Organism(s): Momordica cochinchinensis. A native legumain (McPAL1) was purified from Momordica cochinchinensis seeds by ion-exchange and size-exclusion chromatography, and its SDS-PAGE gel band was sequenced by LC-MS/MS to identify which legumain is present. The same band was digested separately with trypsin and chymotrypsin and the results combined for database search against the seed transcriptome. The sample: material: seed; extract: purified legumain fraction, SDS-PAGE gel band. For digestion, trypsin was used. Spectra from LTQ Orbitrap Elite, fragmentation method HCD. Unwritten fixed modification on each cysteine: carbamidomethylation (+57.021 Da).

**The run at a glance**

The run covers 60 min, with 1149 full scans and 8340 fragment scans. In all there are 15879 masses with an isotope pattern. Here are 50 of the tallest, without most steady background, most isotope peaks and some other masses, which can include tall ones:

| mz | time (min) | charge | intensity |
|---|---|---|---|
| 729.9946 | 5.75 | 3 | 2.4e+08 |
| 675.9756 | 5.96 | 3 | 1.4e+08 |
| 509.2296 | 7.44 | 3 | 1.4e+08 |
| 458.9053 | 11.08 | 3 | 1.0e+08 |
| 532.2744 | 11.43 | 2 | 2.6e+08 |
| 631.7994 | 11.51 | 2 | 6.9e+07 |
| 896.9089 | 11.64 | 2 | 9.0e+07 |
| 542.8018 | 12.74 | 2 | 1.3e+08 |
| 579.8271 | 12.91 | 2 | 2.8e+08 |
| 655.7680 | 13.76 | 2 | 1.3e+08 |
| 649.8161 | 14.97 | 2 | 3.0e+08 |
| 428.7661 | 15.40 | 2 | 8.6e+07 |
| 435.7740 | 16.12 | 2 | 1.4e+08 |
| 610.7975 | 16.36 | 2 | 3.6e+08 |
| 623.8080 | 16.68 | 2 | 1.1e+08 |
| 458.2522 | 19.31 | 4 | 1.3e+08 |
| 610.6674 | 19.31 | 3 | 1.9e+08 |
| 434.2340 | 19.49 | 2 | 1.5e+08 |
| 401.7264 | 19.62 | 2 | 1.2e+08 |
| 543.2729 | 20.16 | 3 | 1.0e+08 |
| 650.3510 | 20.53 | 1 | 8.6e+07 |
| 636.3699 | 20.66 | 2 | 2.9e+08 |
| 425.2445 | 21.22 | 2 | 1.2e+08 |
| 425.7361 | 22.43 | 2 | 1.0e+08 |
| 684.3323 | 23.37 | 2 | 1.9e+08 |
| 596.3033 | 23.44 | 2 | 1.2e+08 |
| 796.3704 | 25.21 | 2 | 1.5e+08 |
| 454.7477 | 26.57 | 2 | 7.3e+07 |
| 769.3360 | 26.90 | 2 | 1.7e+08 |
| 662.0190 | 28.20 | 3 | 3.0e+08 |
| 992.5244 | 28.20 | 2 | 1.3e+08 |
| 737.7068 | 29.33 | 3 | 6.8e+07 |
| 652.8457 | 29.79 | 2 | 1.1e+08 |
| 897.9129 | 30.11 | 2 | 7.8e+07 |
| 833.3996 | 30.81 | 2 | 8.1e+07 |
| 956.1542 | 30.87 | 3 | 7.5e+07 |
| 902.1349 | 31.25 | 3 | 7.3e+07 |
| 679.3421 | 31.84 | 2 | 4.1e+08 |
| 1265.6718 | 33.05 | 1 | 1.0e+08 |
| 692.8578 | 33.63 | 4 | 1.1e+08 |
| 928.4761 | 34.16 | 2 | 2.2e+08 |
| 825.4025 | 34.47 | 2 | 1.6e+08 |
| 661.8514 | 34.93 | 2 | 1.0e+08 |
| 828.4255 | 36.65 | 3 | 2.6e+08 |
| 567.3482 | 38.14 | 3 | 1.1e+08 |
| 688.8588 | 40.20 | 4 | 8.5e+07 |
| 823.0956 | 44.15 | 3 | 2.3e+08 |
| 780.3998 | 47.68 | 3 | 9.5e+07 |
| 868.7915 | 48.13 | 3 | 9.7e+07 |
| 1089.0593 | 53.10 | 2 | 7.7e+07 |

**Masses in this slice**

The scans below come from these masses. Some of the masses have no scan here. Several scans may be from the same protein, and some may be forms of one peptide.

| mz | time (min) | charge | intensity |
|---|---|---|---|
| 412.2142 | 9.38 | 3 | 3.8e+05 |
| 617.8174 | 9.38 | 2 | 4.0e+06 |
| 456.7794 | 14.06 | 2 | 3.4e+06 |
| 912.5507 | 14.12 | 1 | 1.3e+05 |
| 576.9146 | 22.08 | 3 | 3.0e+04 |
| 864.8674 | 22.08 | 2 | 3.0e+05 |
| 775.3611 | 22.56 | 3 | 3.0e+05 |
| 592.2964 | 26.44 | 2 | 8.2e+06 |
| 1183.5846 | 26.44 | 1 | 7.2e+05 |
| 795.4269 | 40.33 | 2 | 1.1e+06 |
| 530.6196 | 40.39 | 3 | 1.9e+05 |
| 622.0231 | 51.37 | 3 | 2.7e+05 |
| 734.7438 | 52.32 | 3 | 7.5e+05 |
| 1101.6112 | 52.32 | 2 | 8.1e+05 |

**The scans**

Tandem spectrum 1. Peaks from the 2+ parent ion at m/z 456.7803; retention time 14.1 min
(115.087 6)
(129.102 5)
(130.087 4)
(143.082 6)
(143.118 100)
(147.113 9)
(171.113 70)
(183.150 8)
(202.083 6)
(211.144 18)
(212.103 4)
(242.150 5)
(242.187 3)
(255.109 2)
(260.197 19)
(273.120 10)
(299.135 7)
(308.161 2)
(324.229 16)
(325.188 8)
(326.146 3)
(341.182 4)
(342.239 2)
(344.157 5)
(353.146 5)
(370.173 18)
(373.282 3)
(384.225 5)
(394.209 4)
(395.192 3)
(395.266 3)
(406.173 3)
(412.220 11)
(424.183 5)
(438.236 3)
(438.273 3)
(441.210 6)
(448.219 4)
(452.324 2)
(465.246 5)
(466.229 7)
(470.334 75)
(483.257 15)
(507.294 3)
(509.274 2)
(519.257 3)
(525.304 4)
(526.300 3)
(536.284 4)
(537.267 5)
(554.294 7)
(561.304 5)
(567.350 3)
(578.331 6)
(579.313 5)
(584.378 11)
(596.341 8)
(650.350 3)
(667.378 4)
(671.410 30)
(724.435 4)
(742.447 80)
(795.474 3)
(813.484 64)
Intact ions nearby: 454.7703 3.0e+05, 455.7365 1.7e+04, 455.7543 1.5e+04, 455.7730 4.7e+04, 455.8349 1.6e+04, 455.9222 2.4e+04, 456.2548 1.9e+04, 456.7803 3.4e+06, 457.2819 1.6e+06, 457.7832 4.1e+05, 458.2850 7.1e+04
Candidates, best first:
1) VAASNPILK - 0.99
Protein: Inositol-1-monophosphatase (LOC111012748, A0A6J1CM74, Momordica charantia)
What each peak is:
(115.087 6) int(AA-CO)
(129.102 5) y1-H2O
(130.087 4) y1-NH3
(143.082 6) int(AA)
(143.118 100) a2
(147.113 9) y1
(171.113 70) b2
(183.150 8) int(PI-CO)
(202.083 6) int(SN)
(211.144 18) int(PI)
(212.103 4) int(NP)
(242.150 5) b3
(242.187 3) y2-H2O
(255.109 2) int(ASN-H2O)
(260.197 19) y2
(273.120 10) int(ASN)
(299.135 7) int(SNP)
(308.161 2) none
(324.229 16) int(PIL)
(325.188 8) int(NPI)
(326.146 3) none
(341.182 4) none
(342.239 2) none
(344.157 5) int(AASN)
(353.146 5) none
(370.173 18) int(ASNP)
(373.282 3) y3
(384.225 5) none
(394.209 4) none
(395.192 3) none
(395.266 3) none
(406.173 3) none
(412.220 11) int(SNPI)
(424.183 5) none
(438.236 3) none
(438.273 3) int(NPIL)
(441.210 6) none
(448.219 4) none
(452.324 2) y4-H2O
(465.246 5) none
(466.229 7) none
(470.334 75) y4
(483.257 15) none
(507.294 3) none
(509.274 2) none
(519.257 3) none
(525.304 4) none
(526.300 3) none
(536.284 4) none
(537.267 5) none
(554.294 7) none
(561.304 5) none
(567.350 3) y5-NH3
(578.331 6) none
(579.313 5) none
(584.378 11) y5
(596.341 8) none
(650.350 3) none
(667.378 4) none
(671.410 30) y6
(724.435 4) y7-H2O
(742.447 80) y7
(795.474 3) y8-H2O
(813.484 64) y8

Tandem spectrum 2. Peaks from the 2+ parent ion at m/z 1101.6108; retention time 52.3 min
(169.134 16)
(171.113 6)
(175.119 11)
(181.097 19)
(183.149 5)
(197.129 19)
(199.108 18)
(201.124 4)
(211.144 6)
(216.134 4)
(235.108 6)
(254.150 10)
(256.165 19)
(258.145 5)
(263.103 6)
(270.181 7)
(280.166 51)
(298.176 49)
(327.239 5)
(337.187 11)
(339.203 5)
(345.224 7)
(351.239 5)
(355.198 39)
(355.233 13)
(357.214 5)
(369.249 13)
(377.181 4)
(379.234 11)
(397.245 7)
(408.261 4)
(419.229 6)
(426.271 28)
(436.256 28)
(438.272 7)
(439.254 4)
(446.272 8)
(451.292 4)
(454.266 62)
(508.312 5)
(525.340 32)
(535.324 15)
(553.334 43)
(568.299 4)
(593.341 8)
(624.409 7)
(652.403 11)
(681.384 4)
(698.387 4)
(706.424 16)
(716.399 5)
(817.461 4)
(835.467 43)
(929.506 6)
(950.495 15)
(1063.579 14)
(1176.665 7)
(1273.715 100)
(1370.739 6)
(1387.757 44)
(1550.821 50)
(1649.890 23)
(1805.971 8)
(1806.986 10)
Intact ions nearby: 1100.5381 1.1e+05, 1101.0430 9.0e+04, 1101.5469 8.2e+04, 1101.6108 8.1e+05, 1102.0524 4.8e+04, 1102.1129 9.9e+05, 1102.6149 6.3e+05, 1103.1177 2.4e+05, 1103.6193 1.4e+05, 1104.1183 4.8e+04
Candidates, best first:
1) VPTVGVVYNPIIDELFTGIR - 0.99
Protein: Inositol-1-monophosphatase (LOC111012748, A0A6J1CM74, Momordica charantia)
What each peak is:
(169.134 16) a2
(171.113 6) int(GI)
(175.119 11) y1
(181.097 19) int(PT-H2O)
(183.149 5) int(PI-CO)
(197.129 19) b2
(199.108 18) int(PT)
(201.124 4) int(TV)
(211.144 6) int(PI)
(216.134 4) none
(235.108 6) none
(254.150 10) none
(256.165 19) int(VGV)
(258.145 5) int(TVG)
(263.103 6) none
(270.181 7) a3
(280.166 51) b3-H2O
(298.176 49) b3
(327.239 5) none
(337.187 11) none
(339.203 5) none
(345.224 7) y3
(351.239 5) none
(355.198 39) int(PTVG)
(355.233 13) int(VGVV)
(357.214 5) int(TVGV)
(369.249 13) a4
(377.181 4) int(VYN)
(379.234 11) b4-H2O
(397.245 7) b4
(408.261 4) none
(419.229 6) int(GVVY)
(426.271 28) a5
(436.256 28) b5-H2O
(438.272 7) int(NPII)
(439.254 4) int(PIID)
(446.272 8) y4
(451.292 4) none
(454.266 62) b5
(508.312 5) none
(525.340 32) a6
(535.324 15) b6-H2O
(553.334 43) b6
(568.299 4) int(PIIDE)
(593.341 8) y5
(624.409 7) a7
(652.403 11) b7
(681.384 4) int(PIIDEL)
(698.387 4) none
(706.424 16) y6
(716.399 5) none
(817.461 4) y7-H2O
(835.467 43) y7
(929.506 6) b9
(950.495 15) y8
(1063.579 14) y9
(1176.665 7) y10
(1273.715 100) y11
(1370.739 6) y12-NH3
(1387.757 44) y12
(1550.821 50) y13
(1649.890 23) y14
(1805.971 8) y16
(1806.986 10) y16 isotope

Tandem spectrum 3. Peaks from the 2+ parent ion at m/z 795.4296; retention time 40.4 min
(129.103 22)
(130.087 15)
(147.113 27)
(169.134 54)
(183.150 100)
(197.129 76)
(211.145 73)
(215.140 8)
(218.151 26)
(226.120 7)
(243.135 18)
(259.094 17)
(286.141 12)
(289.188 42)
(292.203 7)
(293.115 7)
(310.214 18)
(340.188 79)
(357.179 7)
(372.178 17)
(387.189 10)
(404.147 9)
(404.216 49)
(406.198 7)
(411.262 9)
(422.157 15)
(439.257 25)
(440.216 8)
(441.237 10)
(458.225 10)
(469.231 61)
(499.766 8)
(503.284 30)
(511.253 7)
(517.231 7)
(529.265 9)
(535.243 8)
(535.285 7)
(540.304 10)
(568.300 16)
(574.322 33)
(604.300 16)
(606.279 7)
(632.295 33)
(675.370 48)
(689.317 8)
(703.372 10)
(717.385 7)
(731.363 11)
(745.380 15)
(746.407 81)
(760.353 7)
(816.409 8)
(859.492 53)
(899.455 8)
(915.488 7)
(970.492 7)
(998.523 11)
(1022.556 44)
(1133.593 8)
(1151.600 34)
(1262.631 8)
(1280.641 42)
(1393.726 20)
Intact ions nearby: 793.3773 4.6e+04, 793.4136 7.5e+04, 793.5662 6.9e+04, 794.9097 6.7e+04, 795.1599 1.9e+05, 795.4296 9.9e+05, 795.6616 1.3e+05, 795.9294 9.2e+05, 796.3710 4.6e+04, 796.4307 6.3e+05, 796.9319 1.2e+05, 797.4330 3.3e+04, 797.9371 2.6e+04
Candidates, best first:
1) VPLEEYLATAVDAAK - 0.99
Protein: Inositol-1-monophosphatase (LOC111012748, A0A6J1CM74, Momordica charantia)
What each peak is:
(129.103 22) y1-H2O
(130.087 15) y1-NH3
(147.113 27) y1
(169.134 54) a2
(183.150 100) int(PL-CO)
(197.129 76) b2
(211.145 73) int(PL)
(215.140 8) int(LE-CO)
(218.151 26) y2
(226.120 7) none
(243.135 18) int(LE)
(259.094 17) int(EE)
(286.141 12) int(AVD)
(289.188 42) y3
(292.203 7) b3-H2O
(293.115 7) int(EY)
(310.214 18) b3
(340.188 79) int(PLE)
(357.179 7) int(AVDA)
(372.178 17) int(LEE)
(387.189 10) y4-NH3
(404.147 9) int(EEY-H2O)
(404.216 49) y4
(406.198 7) int(EYL)
(411.262 9) a4
(422.157 15) int(EEY)
(439.257 25) b4
(440.216 8) none
(441.237 10) none
(458.225 10) none
(469.231 61) int(PLEE)
(499.766 8) none
(503.284 30) y5
(511.253 7) none
(517.231 7) none
(529.265 9) none
(535.243 8) int(LEEY)
(535.285 7) none
(540.304 10) a5
(568.300 16) b5
(574.322 33) y6
(604.300 16) none
(606.279 7) none
(632.295 33) int(PLEEY)
(675.370 48) y7
(689.317 8) none
(703.372 10) a6
(717.385 7) none
(731.363 11) b6
(745.380 15) int(PLEEYL)
(746.407 81) y8
(760.353 7) none
(816.409 8) none
(859.492 53) y9
(899.455 8) none
(915.488 7) b8
(970.492 7) none
(998.523 11) b9-H2O
(1022.556 44) y10
(1133.593 8) y11-H2O
(1151.600 34) y11
(1262.631 8) y12-H2O
(1280.641 42) y12
(1393.726 20) y13

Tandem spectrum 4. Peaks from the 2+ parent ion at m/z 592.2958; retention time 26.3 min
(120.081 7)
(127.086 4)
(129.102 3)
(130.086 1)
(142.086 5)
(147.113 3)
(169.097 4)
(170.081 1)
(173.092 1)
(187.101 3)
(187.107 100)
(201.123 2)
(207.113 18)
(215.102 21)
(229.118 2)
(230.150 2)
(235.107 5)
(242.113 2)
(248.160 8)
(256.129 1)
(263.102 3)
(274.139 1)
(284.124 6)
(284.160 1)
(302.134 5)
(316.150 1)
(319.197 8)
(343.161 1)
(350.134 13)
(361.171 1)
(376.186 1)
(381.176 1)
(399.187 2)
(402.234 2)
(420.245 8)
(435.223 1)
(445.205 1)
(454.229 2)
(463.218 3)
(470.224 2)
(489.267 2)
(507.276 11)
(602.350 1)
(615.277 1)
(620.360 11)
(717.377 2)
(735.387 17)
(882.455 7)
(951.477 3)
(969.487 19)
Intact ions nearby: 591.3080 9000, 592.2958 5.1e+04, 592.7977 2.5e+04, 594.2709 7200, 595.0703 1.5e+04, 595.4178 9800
Candidates, best first:
1) DVSFDLSTATK - 0.99
Protein: rRNA N-glycosylase (LOC111023554, A0A6J1DUC7, Momordica charantia)
What each peak is:
(120.081 7) immonium F
(127.086 4) none
(129.102 3) y1-H2O
(130.086 1) y1-NH3
(142.086 5) none
(147.113 3) y1
(169.097 4) none
(170.081 1) none
(173.092 1) int(TA)
(187.101 3) none
(187.107 100) a2
(201.123 2) int(LS)
(207.113 18) int(SF-CO)
(215.102 21) b2
(229.118 2) int(DL)
(230.150 2) y2-H2O
(235.107 5) int(SF)
(242.113 2) none
(248.160 8) y2
(256.129 1) none
(263.102 3) int(FD)
(274.139 1) a3
(284.124 6) b3-H2O
(284.160 1) none
(302.134 5) b3
(316.150 1) int(DLS)
(319.197 8) y3
(343.161 1) none
(350.134 13) int(SFD)
(361.171 1) int(STAT)
(376.186 1) int(FDL)
(381.176 1) none
(399.187 2) none
(402.234 2) y4-H2O
(420.245 8) y4
(435.223 1) none
(445.205 1) none
(454.229 2) none
(463.218 3) int(SFDL)
(470.224 2) none
(489.267 2) y5-H2O
(507.276 11) y5
(602.350 1) y6-H2O
(615.277 1) none
(620.360 11) y6
(717.377 2) y7-H2O
(735.387 17) y7
(882.455 7) y8
(951.477 3) y9-H2O
(969.487 19) y9

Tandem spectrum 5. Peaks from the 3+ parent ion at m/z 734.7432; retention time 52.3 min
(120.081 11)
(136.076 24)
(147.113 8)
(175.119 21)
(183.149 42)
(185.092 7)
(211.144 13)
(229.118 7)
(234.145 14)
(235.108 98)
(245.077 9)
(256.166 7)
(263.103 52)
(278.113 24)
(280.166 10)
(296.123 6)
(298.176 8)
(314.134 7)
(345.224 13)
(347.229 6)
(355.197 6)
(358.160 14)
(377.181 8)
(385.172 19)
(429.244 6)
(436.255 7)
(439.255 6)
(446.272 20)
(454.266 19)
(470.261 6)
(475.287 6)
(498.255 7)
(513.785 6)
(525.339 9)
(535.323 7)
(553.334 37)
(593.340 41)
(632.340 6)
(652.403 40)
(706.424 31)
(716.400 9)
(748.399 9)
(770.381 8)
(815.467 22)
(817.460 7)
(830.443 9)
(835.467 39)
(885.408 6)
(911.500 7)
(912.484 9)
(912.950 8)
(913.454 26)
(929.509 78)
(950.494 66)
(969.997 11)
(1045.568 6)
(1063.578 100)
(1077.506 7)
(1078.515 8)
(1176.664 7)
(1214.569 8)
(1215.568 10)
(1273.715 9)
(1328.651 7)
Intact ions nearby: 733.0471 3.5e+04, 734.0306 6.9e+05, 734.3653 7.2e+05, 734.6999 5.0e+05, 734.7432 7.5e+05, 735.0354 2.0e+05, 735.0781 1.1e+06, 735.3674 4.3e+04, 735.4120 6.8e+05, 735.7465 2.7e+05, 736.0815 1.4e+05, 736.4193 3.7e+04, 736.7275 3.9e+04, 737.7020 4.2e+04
The same neutral mass as scan 2, at another charge and at about the same time. The peaks in common include scan 2's y4, y5, y6, y7, y8, y9, y10 and y11.
Candidates, best first:
1) VPTVGVVYNPIIDELFTGIR - 0.99
Protein: Inositol-1-monophosphatase (LOC111012748, A0A6J1CM74, Momordica charantia)
What each peak is:
(120.081 11) immonium F
(136.076 24) immonium Y
(147.113 8) none
(175.119 21) y1
(183.149 42) int(PI-CO)
(185.092 7) none
(211.144 13) int(PI)
(229.118 7) int(ID)
(234.145 14) none
(235.108 98) none
(245.077 9) int(DE)
(256.166 7) int(VGV)
(263.103 52) none
(278.113 24) int(YN)
(280.166 10) b3-H2O
(296.123 6) none
(298.176 8) b3
(314.134 7) none
(345.224 13) y3
(347.229 6) none
(355.197 6) int(PTVG)
(358.160 14) int(IDE)
(377.181 8) int(VYN)
(385.172 19) none
(429.244 6) y4-NH3
(436.255 7) b5-H2O
(439.255 6) int(PIID)
(446.272 20) y4
(454.266 19) b5
(470.261 6) none
(475.287 6) none
(498.255 7) none
(513.785 6) none
(525.339 9) a6
(535.323 7) b6-H2O
(553.334 37) b6
(593.340 41) y5
(632.340 6) none
(652.403 40) b7
(706.424 31) y6
(716.400 9) none
(748.399 9) none
(770.381 8) none
(815.467 22) b8
(817.460 7) y7-H2O
(830.443 9) none
(835.467 39) y7
(885.408 6) none
(911.500 7) b9-H2O
(912.484 9) b9-NH3
(912.950 8) none
(913.454 26) none
(929.509 78) b9
(950.494 66) y8
(969.997 11) none
(1045.568 6) y9-H2O
(1063.578 100) y9
(1077.506 7) none
(1078.515 8) none
(1176.664 7) y10
(1214.569 8) none
(1215.568 10) none
(1273.715 9) y11
(1328.651 7) none

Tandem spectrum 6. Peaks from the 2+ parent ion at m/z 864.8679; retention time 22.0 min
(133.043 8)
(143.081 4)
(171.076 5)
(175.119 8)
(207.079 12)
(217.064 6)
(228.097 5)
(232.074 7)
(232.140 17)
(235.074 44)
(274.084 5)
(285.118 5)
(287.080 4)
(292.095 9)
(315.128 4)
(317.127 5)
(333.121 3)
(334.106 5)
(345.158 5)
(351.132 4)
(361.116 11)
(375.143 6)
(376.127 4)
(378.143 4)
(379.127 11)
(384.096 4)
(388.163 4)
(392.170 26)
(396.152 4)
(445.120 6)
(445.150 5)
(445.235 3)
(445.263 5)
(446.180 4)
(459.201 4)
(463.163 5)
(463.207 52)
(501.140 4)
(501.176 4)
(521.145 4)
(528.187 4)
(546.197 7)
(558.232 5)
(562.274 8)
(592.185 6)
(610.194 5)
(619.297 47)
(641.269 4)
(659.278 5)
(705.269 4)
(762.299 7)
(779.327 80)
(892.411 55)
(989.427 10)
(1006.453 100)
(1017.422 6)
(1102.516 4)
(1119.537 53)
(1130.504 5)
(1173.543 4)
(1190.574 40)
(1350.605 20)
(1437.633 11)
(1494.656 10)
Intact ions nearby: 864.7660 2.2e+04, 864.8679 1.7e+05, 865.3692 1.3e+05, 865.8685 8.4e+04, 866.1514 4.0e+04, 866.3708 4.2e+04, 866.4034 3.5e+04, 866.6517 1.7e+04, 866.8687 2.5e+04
Candidates, best first:
1) M(ox)SGSCALNLCGVACGR - 0.99
Protein: Inositol-1-monophosphatase (LOC111012748, A0A6J1CM74, Momordica charantia)
What each peak is:
(133.043 8) immonium C(cam)
(143.081 4) none
(171.076 5) b2-CH4SO
(175.119 8) y1
(207.079 12) a2
(217.064 6) b2-H2O
(228.097 5) b3-CH4SO
(232.074 7) int(CA)
(232.140 17) y2
(235.074 44) b2
(274.084 5) b3-H2O
(285.118 5) none
(287.080 4) none
(292.095 9) b3
(315.128 4) b4-CH4SO
(317.127 5) int(CGV)
(333.121 3) none
(334.106 5) none
(345.158 5) int(CAL)
(351.132 4) a4
(361.116 11) b4-H2O
(375.143 6) y3-NH3
(376.127 4) int(GSCA)
(378.143 4) none
(379.127 11) b4
(384.096 4) none
(388.163 4) int(NLC)
(392.170 26) y3
(396.152 4) none
(445.120 6) none
(445.150 5) none
(445.235 3) none
(445.263 5) none
(446.180 4) y4-NH3
(459.201 4) int(CALN)
(463.163 5) none
(463.207 52) y4
(501.140 4) none
(501.176 4) none
(521.145 4) b5-H2O
(528.187 4) none
(546.197 7) b6-CH4SO
(558.232 5) none
(562.274 8) y5
(592.185 6) b6-H2O
(610.194 5) b6
(619.297 47) y6
(641.269 4) none
(659.278 5) b7-CH4SO
(705.269 4) b7-H2O
(762.299 7) y7-NH3
(779.327 80) y7
(892.411 55) y8
(989.427 10) y9-NH3
(1006.453 100) y9
(1017.422 6) none
(1102.516 4) y10-NH3
(1119.537 53) y10
(1130.504 5) none
(1173.543 4) y11-NH3
(1190.574 40) y11
(1350.605 20) y12
(1437.633 11) y13
(1494.656 10) y14

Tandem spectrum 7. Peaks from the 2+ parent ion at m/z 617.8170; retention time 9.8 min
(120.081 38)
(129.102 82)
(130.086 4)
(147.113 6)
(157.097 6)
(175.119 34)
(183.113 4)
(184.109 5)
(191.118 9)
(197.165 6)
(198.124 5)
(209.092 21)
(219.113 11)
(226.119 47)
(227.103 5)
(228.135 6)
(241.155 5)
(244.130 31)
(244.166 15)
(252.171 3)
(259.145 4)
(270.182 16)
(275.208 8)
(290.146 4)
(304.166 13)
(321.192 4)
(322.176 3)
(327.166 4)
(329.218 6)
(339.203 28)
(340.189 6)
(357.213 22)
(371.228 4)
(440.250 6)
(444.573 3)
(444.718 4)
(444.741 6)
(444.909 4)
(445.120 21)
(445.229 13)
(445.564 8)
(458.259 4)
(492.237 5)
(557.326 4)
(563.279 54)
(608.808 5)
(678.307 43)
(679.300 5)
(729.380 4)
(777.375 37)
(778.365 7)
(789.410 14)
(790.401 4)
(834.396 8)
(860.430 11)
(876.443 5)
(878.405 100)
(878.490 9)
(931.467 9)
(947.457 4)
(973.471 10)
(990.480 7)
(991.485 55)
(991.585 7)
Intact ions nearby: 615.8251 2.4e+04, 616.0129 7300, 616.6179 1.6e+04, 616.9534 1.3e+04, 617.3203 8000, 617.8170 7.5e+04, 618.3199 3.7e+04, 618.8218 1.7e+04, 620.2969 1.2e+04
Candidates, best first:
1) DKLTVDATTDR - 0.99
Protein: Inositol-1-monophosphatase (LOC111012748, A0A6J1CM74, Momordica charantia)
What each peak is:
(120.081 38) none
(129.102 82) none
(130.086 4) none
(147.113 6) none
(157.097 6) none
(175.119 34) y1
(183.113 4) none
(184.109 5) none
(191.118 9) none
(197.165 6) none
(198.124 5) none
(209.092 21) none
(219.113 11) none
(226.119 47) b2-H2O
(227.103 5) b2-NH3
(228.135 6) none
(241.155 5) none
(244.130 31) b2
(244.166 15) none
(252.171 3) none
(259.145 4) none
(270.182 16) none
(275.208 8) none
(290.146 4) y2
(304.166 13) none
(321.192 4) none
(322.176 3) none
(327.166 4) none
(329.218 6) a3
(339.203 28) b3-H2O
(340.189 6) b3-NH3
(357.213 22) b3
(371.228 4) none
(440.250 6) b4-H2O
(444.573 3) none
(444.718 4) none
(444.741 6) none
(444.909 4) none
(445.120 21) none
(445.229 13) none
(445.564 8) none
(458.259 4) b4
(492.237 5) y4
(557.326 4) b5
(563.279 54) y5
(608.808 5) parent-H2O(2+)
(678.307 43) y6
(679.300 5) none
(729.380 4) none
(777.375 37) y7
(778.365 7) none
(789.410 14) none
(790.401 4) none
(834.396 8) none
(860.430 11) none
(876.443 5) none
(878.405 100) none
(878.490 9) none
(931.467 9) none
(947.457 4) none
(973.471 10) none
(990.480 7) none
(991.485 55) none
(991.585 7) none

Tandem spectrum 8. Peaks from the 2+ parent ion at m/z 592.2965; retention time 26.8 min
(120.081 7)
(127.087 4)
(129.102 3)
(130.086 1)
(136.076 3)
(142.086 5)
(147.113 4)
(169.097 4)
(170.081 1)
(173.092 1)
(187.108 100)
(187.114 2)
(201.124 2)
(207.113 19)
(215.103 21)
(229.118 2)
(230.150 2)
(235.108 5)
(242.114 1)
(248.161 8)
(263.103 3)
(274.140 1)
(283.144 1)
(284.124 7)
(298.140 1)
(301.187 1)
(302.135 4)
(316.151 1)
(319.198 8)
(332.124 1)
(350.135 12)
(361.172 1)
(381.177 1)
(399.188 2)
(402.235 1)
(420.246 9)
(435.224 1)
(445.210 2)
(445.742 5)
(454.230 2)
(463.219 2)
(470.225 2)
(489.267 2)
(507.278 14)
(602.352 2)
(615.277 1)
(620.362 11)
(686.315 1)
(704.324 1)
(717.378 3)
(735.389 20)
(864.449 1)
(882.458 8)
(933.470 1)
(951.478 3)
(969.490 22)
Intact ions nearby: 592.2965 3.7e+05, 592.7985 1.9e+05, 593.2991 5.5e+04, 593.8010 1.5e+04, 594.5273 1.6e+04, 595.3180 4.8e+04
Same precursor as scan 4. The peaks in common include scan 4's y2, y3, y4, y5, y6, y7, y8 and y9.
Candidates, best first:
1) DVSFDLSTATK - 0.99
Protein: rRNA N-glycosylase (LOC111023554, A0A6J1DUC7, Momordica charantia)
What each peak is:
(120.081 7) immonium F
(127.087 4) none
(129.102 3) y1-H2O
(130.086 1) y1-NH3
(136.076 3) none
(142.086 5) none
(147.113 4) y1
(169.097 4) none
(170.081 1) none
(173.092 1) int(TA)
(187.108 100) a2
(187.114 2) none
(201.124 2) int(LS)
(207.113 19) int(SF-CO)
(215.103 21) b2
(229.118 2) int(DL)
(230.150 2) y2-H2O
(235.108 5) int(SF)
(242.114 1) none
(248.161 8) y2
(263.103 3) int(FD)
(274.140 1) a3
(283.144 1) none
(284.124 7) b3-H2O
(298.140 1) int(DLS-H2O)
(301.187 1) y3-H2O
(302.135 4) b3
(316.151 1) int(DLS)
(319.198 8) y3
(332.124 1) int(SFD-H2O)
(350.135 12) int(SFD)
(361.172 1) int(STAT)
(381.177 1) none
(399.188 2) none
(402.235 1) y4-H2O
(420.246 9) y4
(435.224 1) none
(445.210 2) none
(445.742 5) none
(454.230 2) none
(463.219 2) int(SFDL)
(470.225 2) none
(489.267 2) y5-H2O
(507.278 14) y5
(602.352 2) y6-H2O
(615.277 1) none
(620.362 11) y6
(686.315 1) none
(704.324 1) none
(717.378 3) y7-H2O
(735.389 20) y7
(864.449 1) y8-H2O
(882.458 8) y8
(933.470 1) none
(951.478 3) y9-H2O
(969.490 22) y9

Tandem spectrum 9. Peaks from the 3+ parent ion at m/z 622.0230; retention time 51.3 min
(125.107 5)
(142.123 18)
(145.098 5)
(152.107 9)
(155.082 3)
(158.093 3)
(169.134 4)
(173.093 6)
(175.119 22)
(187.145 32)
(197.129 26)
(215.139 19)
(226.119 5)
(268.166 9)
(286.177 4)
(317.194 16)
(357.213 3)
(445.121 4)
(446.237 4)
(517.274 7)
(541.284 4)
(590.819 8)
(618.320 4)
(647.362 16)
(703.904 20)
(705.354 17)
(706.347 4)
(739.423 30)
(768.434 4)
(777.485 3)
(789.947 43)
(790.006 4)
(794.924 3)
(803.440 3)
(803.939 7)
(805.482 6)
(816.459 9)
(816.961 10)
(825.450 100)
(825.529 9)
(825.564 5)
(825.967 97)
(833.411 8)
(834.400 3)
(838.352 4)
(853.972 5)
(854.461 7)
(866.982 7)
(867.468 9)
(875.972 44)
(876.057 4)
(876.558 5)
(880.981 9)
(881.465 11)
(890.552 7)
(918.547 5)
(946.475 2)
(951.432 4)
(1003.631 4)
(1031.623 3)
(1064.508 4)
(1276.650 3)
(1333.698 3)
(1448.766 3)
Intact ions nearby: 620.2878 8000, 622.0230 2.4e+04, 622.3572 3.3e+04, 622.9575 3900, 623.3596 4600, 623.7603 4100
Candidates, best first: no confident match

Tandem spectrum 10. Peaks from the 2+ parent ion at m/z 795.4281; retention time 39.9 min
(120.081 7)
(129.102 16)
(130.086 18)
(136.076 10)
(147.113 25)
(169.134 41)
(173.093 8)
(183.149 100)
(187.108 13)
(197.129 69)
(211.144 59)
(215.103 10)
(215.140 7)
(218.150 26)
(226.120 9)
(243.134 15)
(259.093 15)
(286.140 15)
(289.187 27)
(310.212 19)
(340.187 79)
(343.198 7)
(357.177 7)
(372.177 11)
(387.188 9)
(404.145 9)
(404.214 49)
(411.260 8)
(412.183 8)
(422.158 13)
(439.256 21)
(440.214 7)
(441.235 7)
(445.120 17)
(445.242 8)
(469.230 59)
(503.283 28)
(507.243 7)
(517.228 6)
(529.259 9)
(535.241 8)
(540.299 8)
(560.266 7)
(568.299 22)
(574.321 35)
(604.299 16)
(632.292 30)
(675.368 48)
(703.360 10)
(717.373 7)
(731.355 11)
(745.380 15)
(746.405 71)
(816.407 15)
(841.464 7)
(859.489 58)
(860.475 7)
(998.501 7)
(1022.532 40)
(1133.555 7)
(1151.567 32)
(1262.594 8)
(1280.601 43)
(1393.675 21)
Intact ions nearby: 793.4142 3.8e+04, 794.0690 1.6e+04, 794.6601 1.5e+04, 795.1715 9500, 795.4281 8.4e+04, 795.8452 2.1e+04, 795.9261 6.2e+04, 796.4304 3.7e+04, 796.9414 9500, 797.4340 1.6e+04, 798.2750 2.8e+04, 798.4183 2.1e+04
Same precursor as scan 3. Recurring here: scan 3's y2, y3, y4, y5, y6, y7, y8 and y9.
Candidates, best first:
1) VPLEEYLATAVDAAK - 0.99
Protein: Inositol-1-monophosphatase (LOC111012748, A0A6J1CM74, Momordica charantia)
What each peak is:
(120.081 7) none
(129.102 16) y1-H2O
(130.086 18) y1-NH3
(136.076 10) immonium Y
(147.113 25) y1
(169.134 41) a2
(173.093 8) int(AT)
(183.149 100) int(PL-CO)
(187.108 13) int(VD-CO)
(197.129 69) b2
(211.144 59) int(PL)
(215.103 10) int(VD)
(215.140 7) int(LE-CO)
(218.150 26) y2
(226.120 9) none
(243.134 15) int(LE)
(259.093 15) int(EE)
(286.140 15) int(AVD)
(289.187 27) y3
(310.212 19) b3
(340.187 79) int(PLE)
(343.198 7) int(ATAV)
(357.177 7) int(AVDA)
(372.177 11) int(LEE)
(387.188 9) y4-NH3
(404.145 9) int(EEY-H2O)
(404.214 49) y4
(411.260 8) a4
(412.183 8) none
(422.158 13) int(EEY)
(439.256 21) b4
(440.214 7) none
(441.235 7) none
(445.120 17) none
(445.242 8) none
(469.230 59) int(PLEE)
(503.283 28) y5
(507.243 7) none
(517.228 6) none
(529.259 9) none
(535.241 8) int(LEEY)
(540.299 8) a5
(560.266 7) none
(568.299 22) b5
(574.321 35) y6
(604.299 16) none
(632.292 30) int(PLEEY)
(675.368 48) y7
(703.360 10) none
(717.373 7) none
(731.355 11) b6
(745.380 15) int(PLEEYL)
(746.405 71) y8
(816.407 15) none
(841.464 7) none
(859.489 58) y9
(860.475 7) none
(998.501 7) none
(1022.532 40) none
(1133.555 7) none
(1151.567 32) none
(1262.594 8) none
(1280.601 43) none
(1393.675 21) none

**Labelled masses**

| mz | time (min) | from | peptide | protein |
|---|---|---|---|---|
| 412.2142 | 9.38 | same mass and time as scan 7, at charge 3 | DKLTVDATTDR | Inositol-1-monophosphatase (A0A6J1CM74) |
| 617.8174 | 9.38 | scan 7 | DKLTVDATTDR | Inositol-1-monophosphatase (A0A6J1CM74) |
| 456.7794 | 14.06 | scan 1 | VAASNPILK | Inositol-1-monophosphatase (A0A6J1CM74) |
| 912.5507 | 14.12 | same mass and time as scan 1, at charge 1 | VAASNPILK | Inositol-1-monophosphatase (A0A6J1CM74) |
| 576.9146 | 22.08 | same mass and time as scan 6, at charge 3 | M(ox)SGSCALNLCGVACGR | Inositol-1-monophosphatase (A0A6J1CM74) |
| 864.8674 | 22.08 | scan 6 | M(ox)SGSCALNLCGVACGR | Inositol-1-monophosphatase (A0A6J1CM74) |
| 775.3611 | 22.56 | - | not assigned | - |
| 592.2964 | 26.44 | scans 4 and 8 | DVSFDLSTATK | rRNA N-glycosylase (A0A6J1DUC7) |
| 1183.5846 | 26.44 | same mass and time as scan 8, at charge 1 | DVSFDLSTATK | rRNA N-glycosylase (A0A6J1DUC7) |
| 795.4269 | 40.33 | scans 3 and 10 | VPLEEYLATAVDAAK | Inositol-1-monophosphatase (A0A6J1CM74) |
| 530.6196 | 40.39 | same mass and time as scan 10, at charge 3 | VPLEEYLATAVDAAK | Inositol-1-monophosphatase (A0A6J1CM74) |
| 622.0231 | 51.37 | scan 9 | not assigned | - |
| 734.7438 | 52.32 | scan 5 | VPTVGVVYNPIIDELFTGIR | Inositol-1-monophosphatase (A0A6J1CM74) |
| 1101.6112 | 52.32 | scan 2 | VPTVGVVYNPIIDELFTGIR | Inositol-1-monophosphatase (A0A6J1CM74) |

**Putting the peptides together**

- Scans 1, 2, 3, 5, 6, 7 and 10: 5 peptides of Inositol-1-monophosphatase (LOC111012748, A0A6J1CM74, Momordica charantia). These scans cover residues 42-56, 154-173, 206-216, 229-244 and 288-296 of its 305 residues.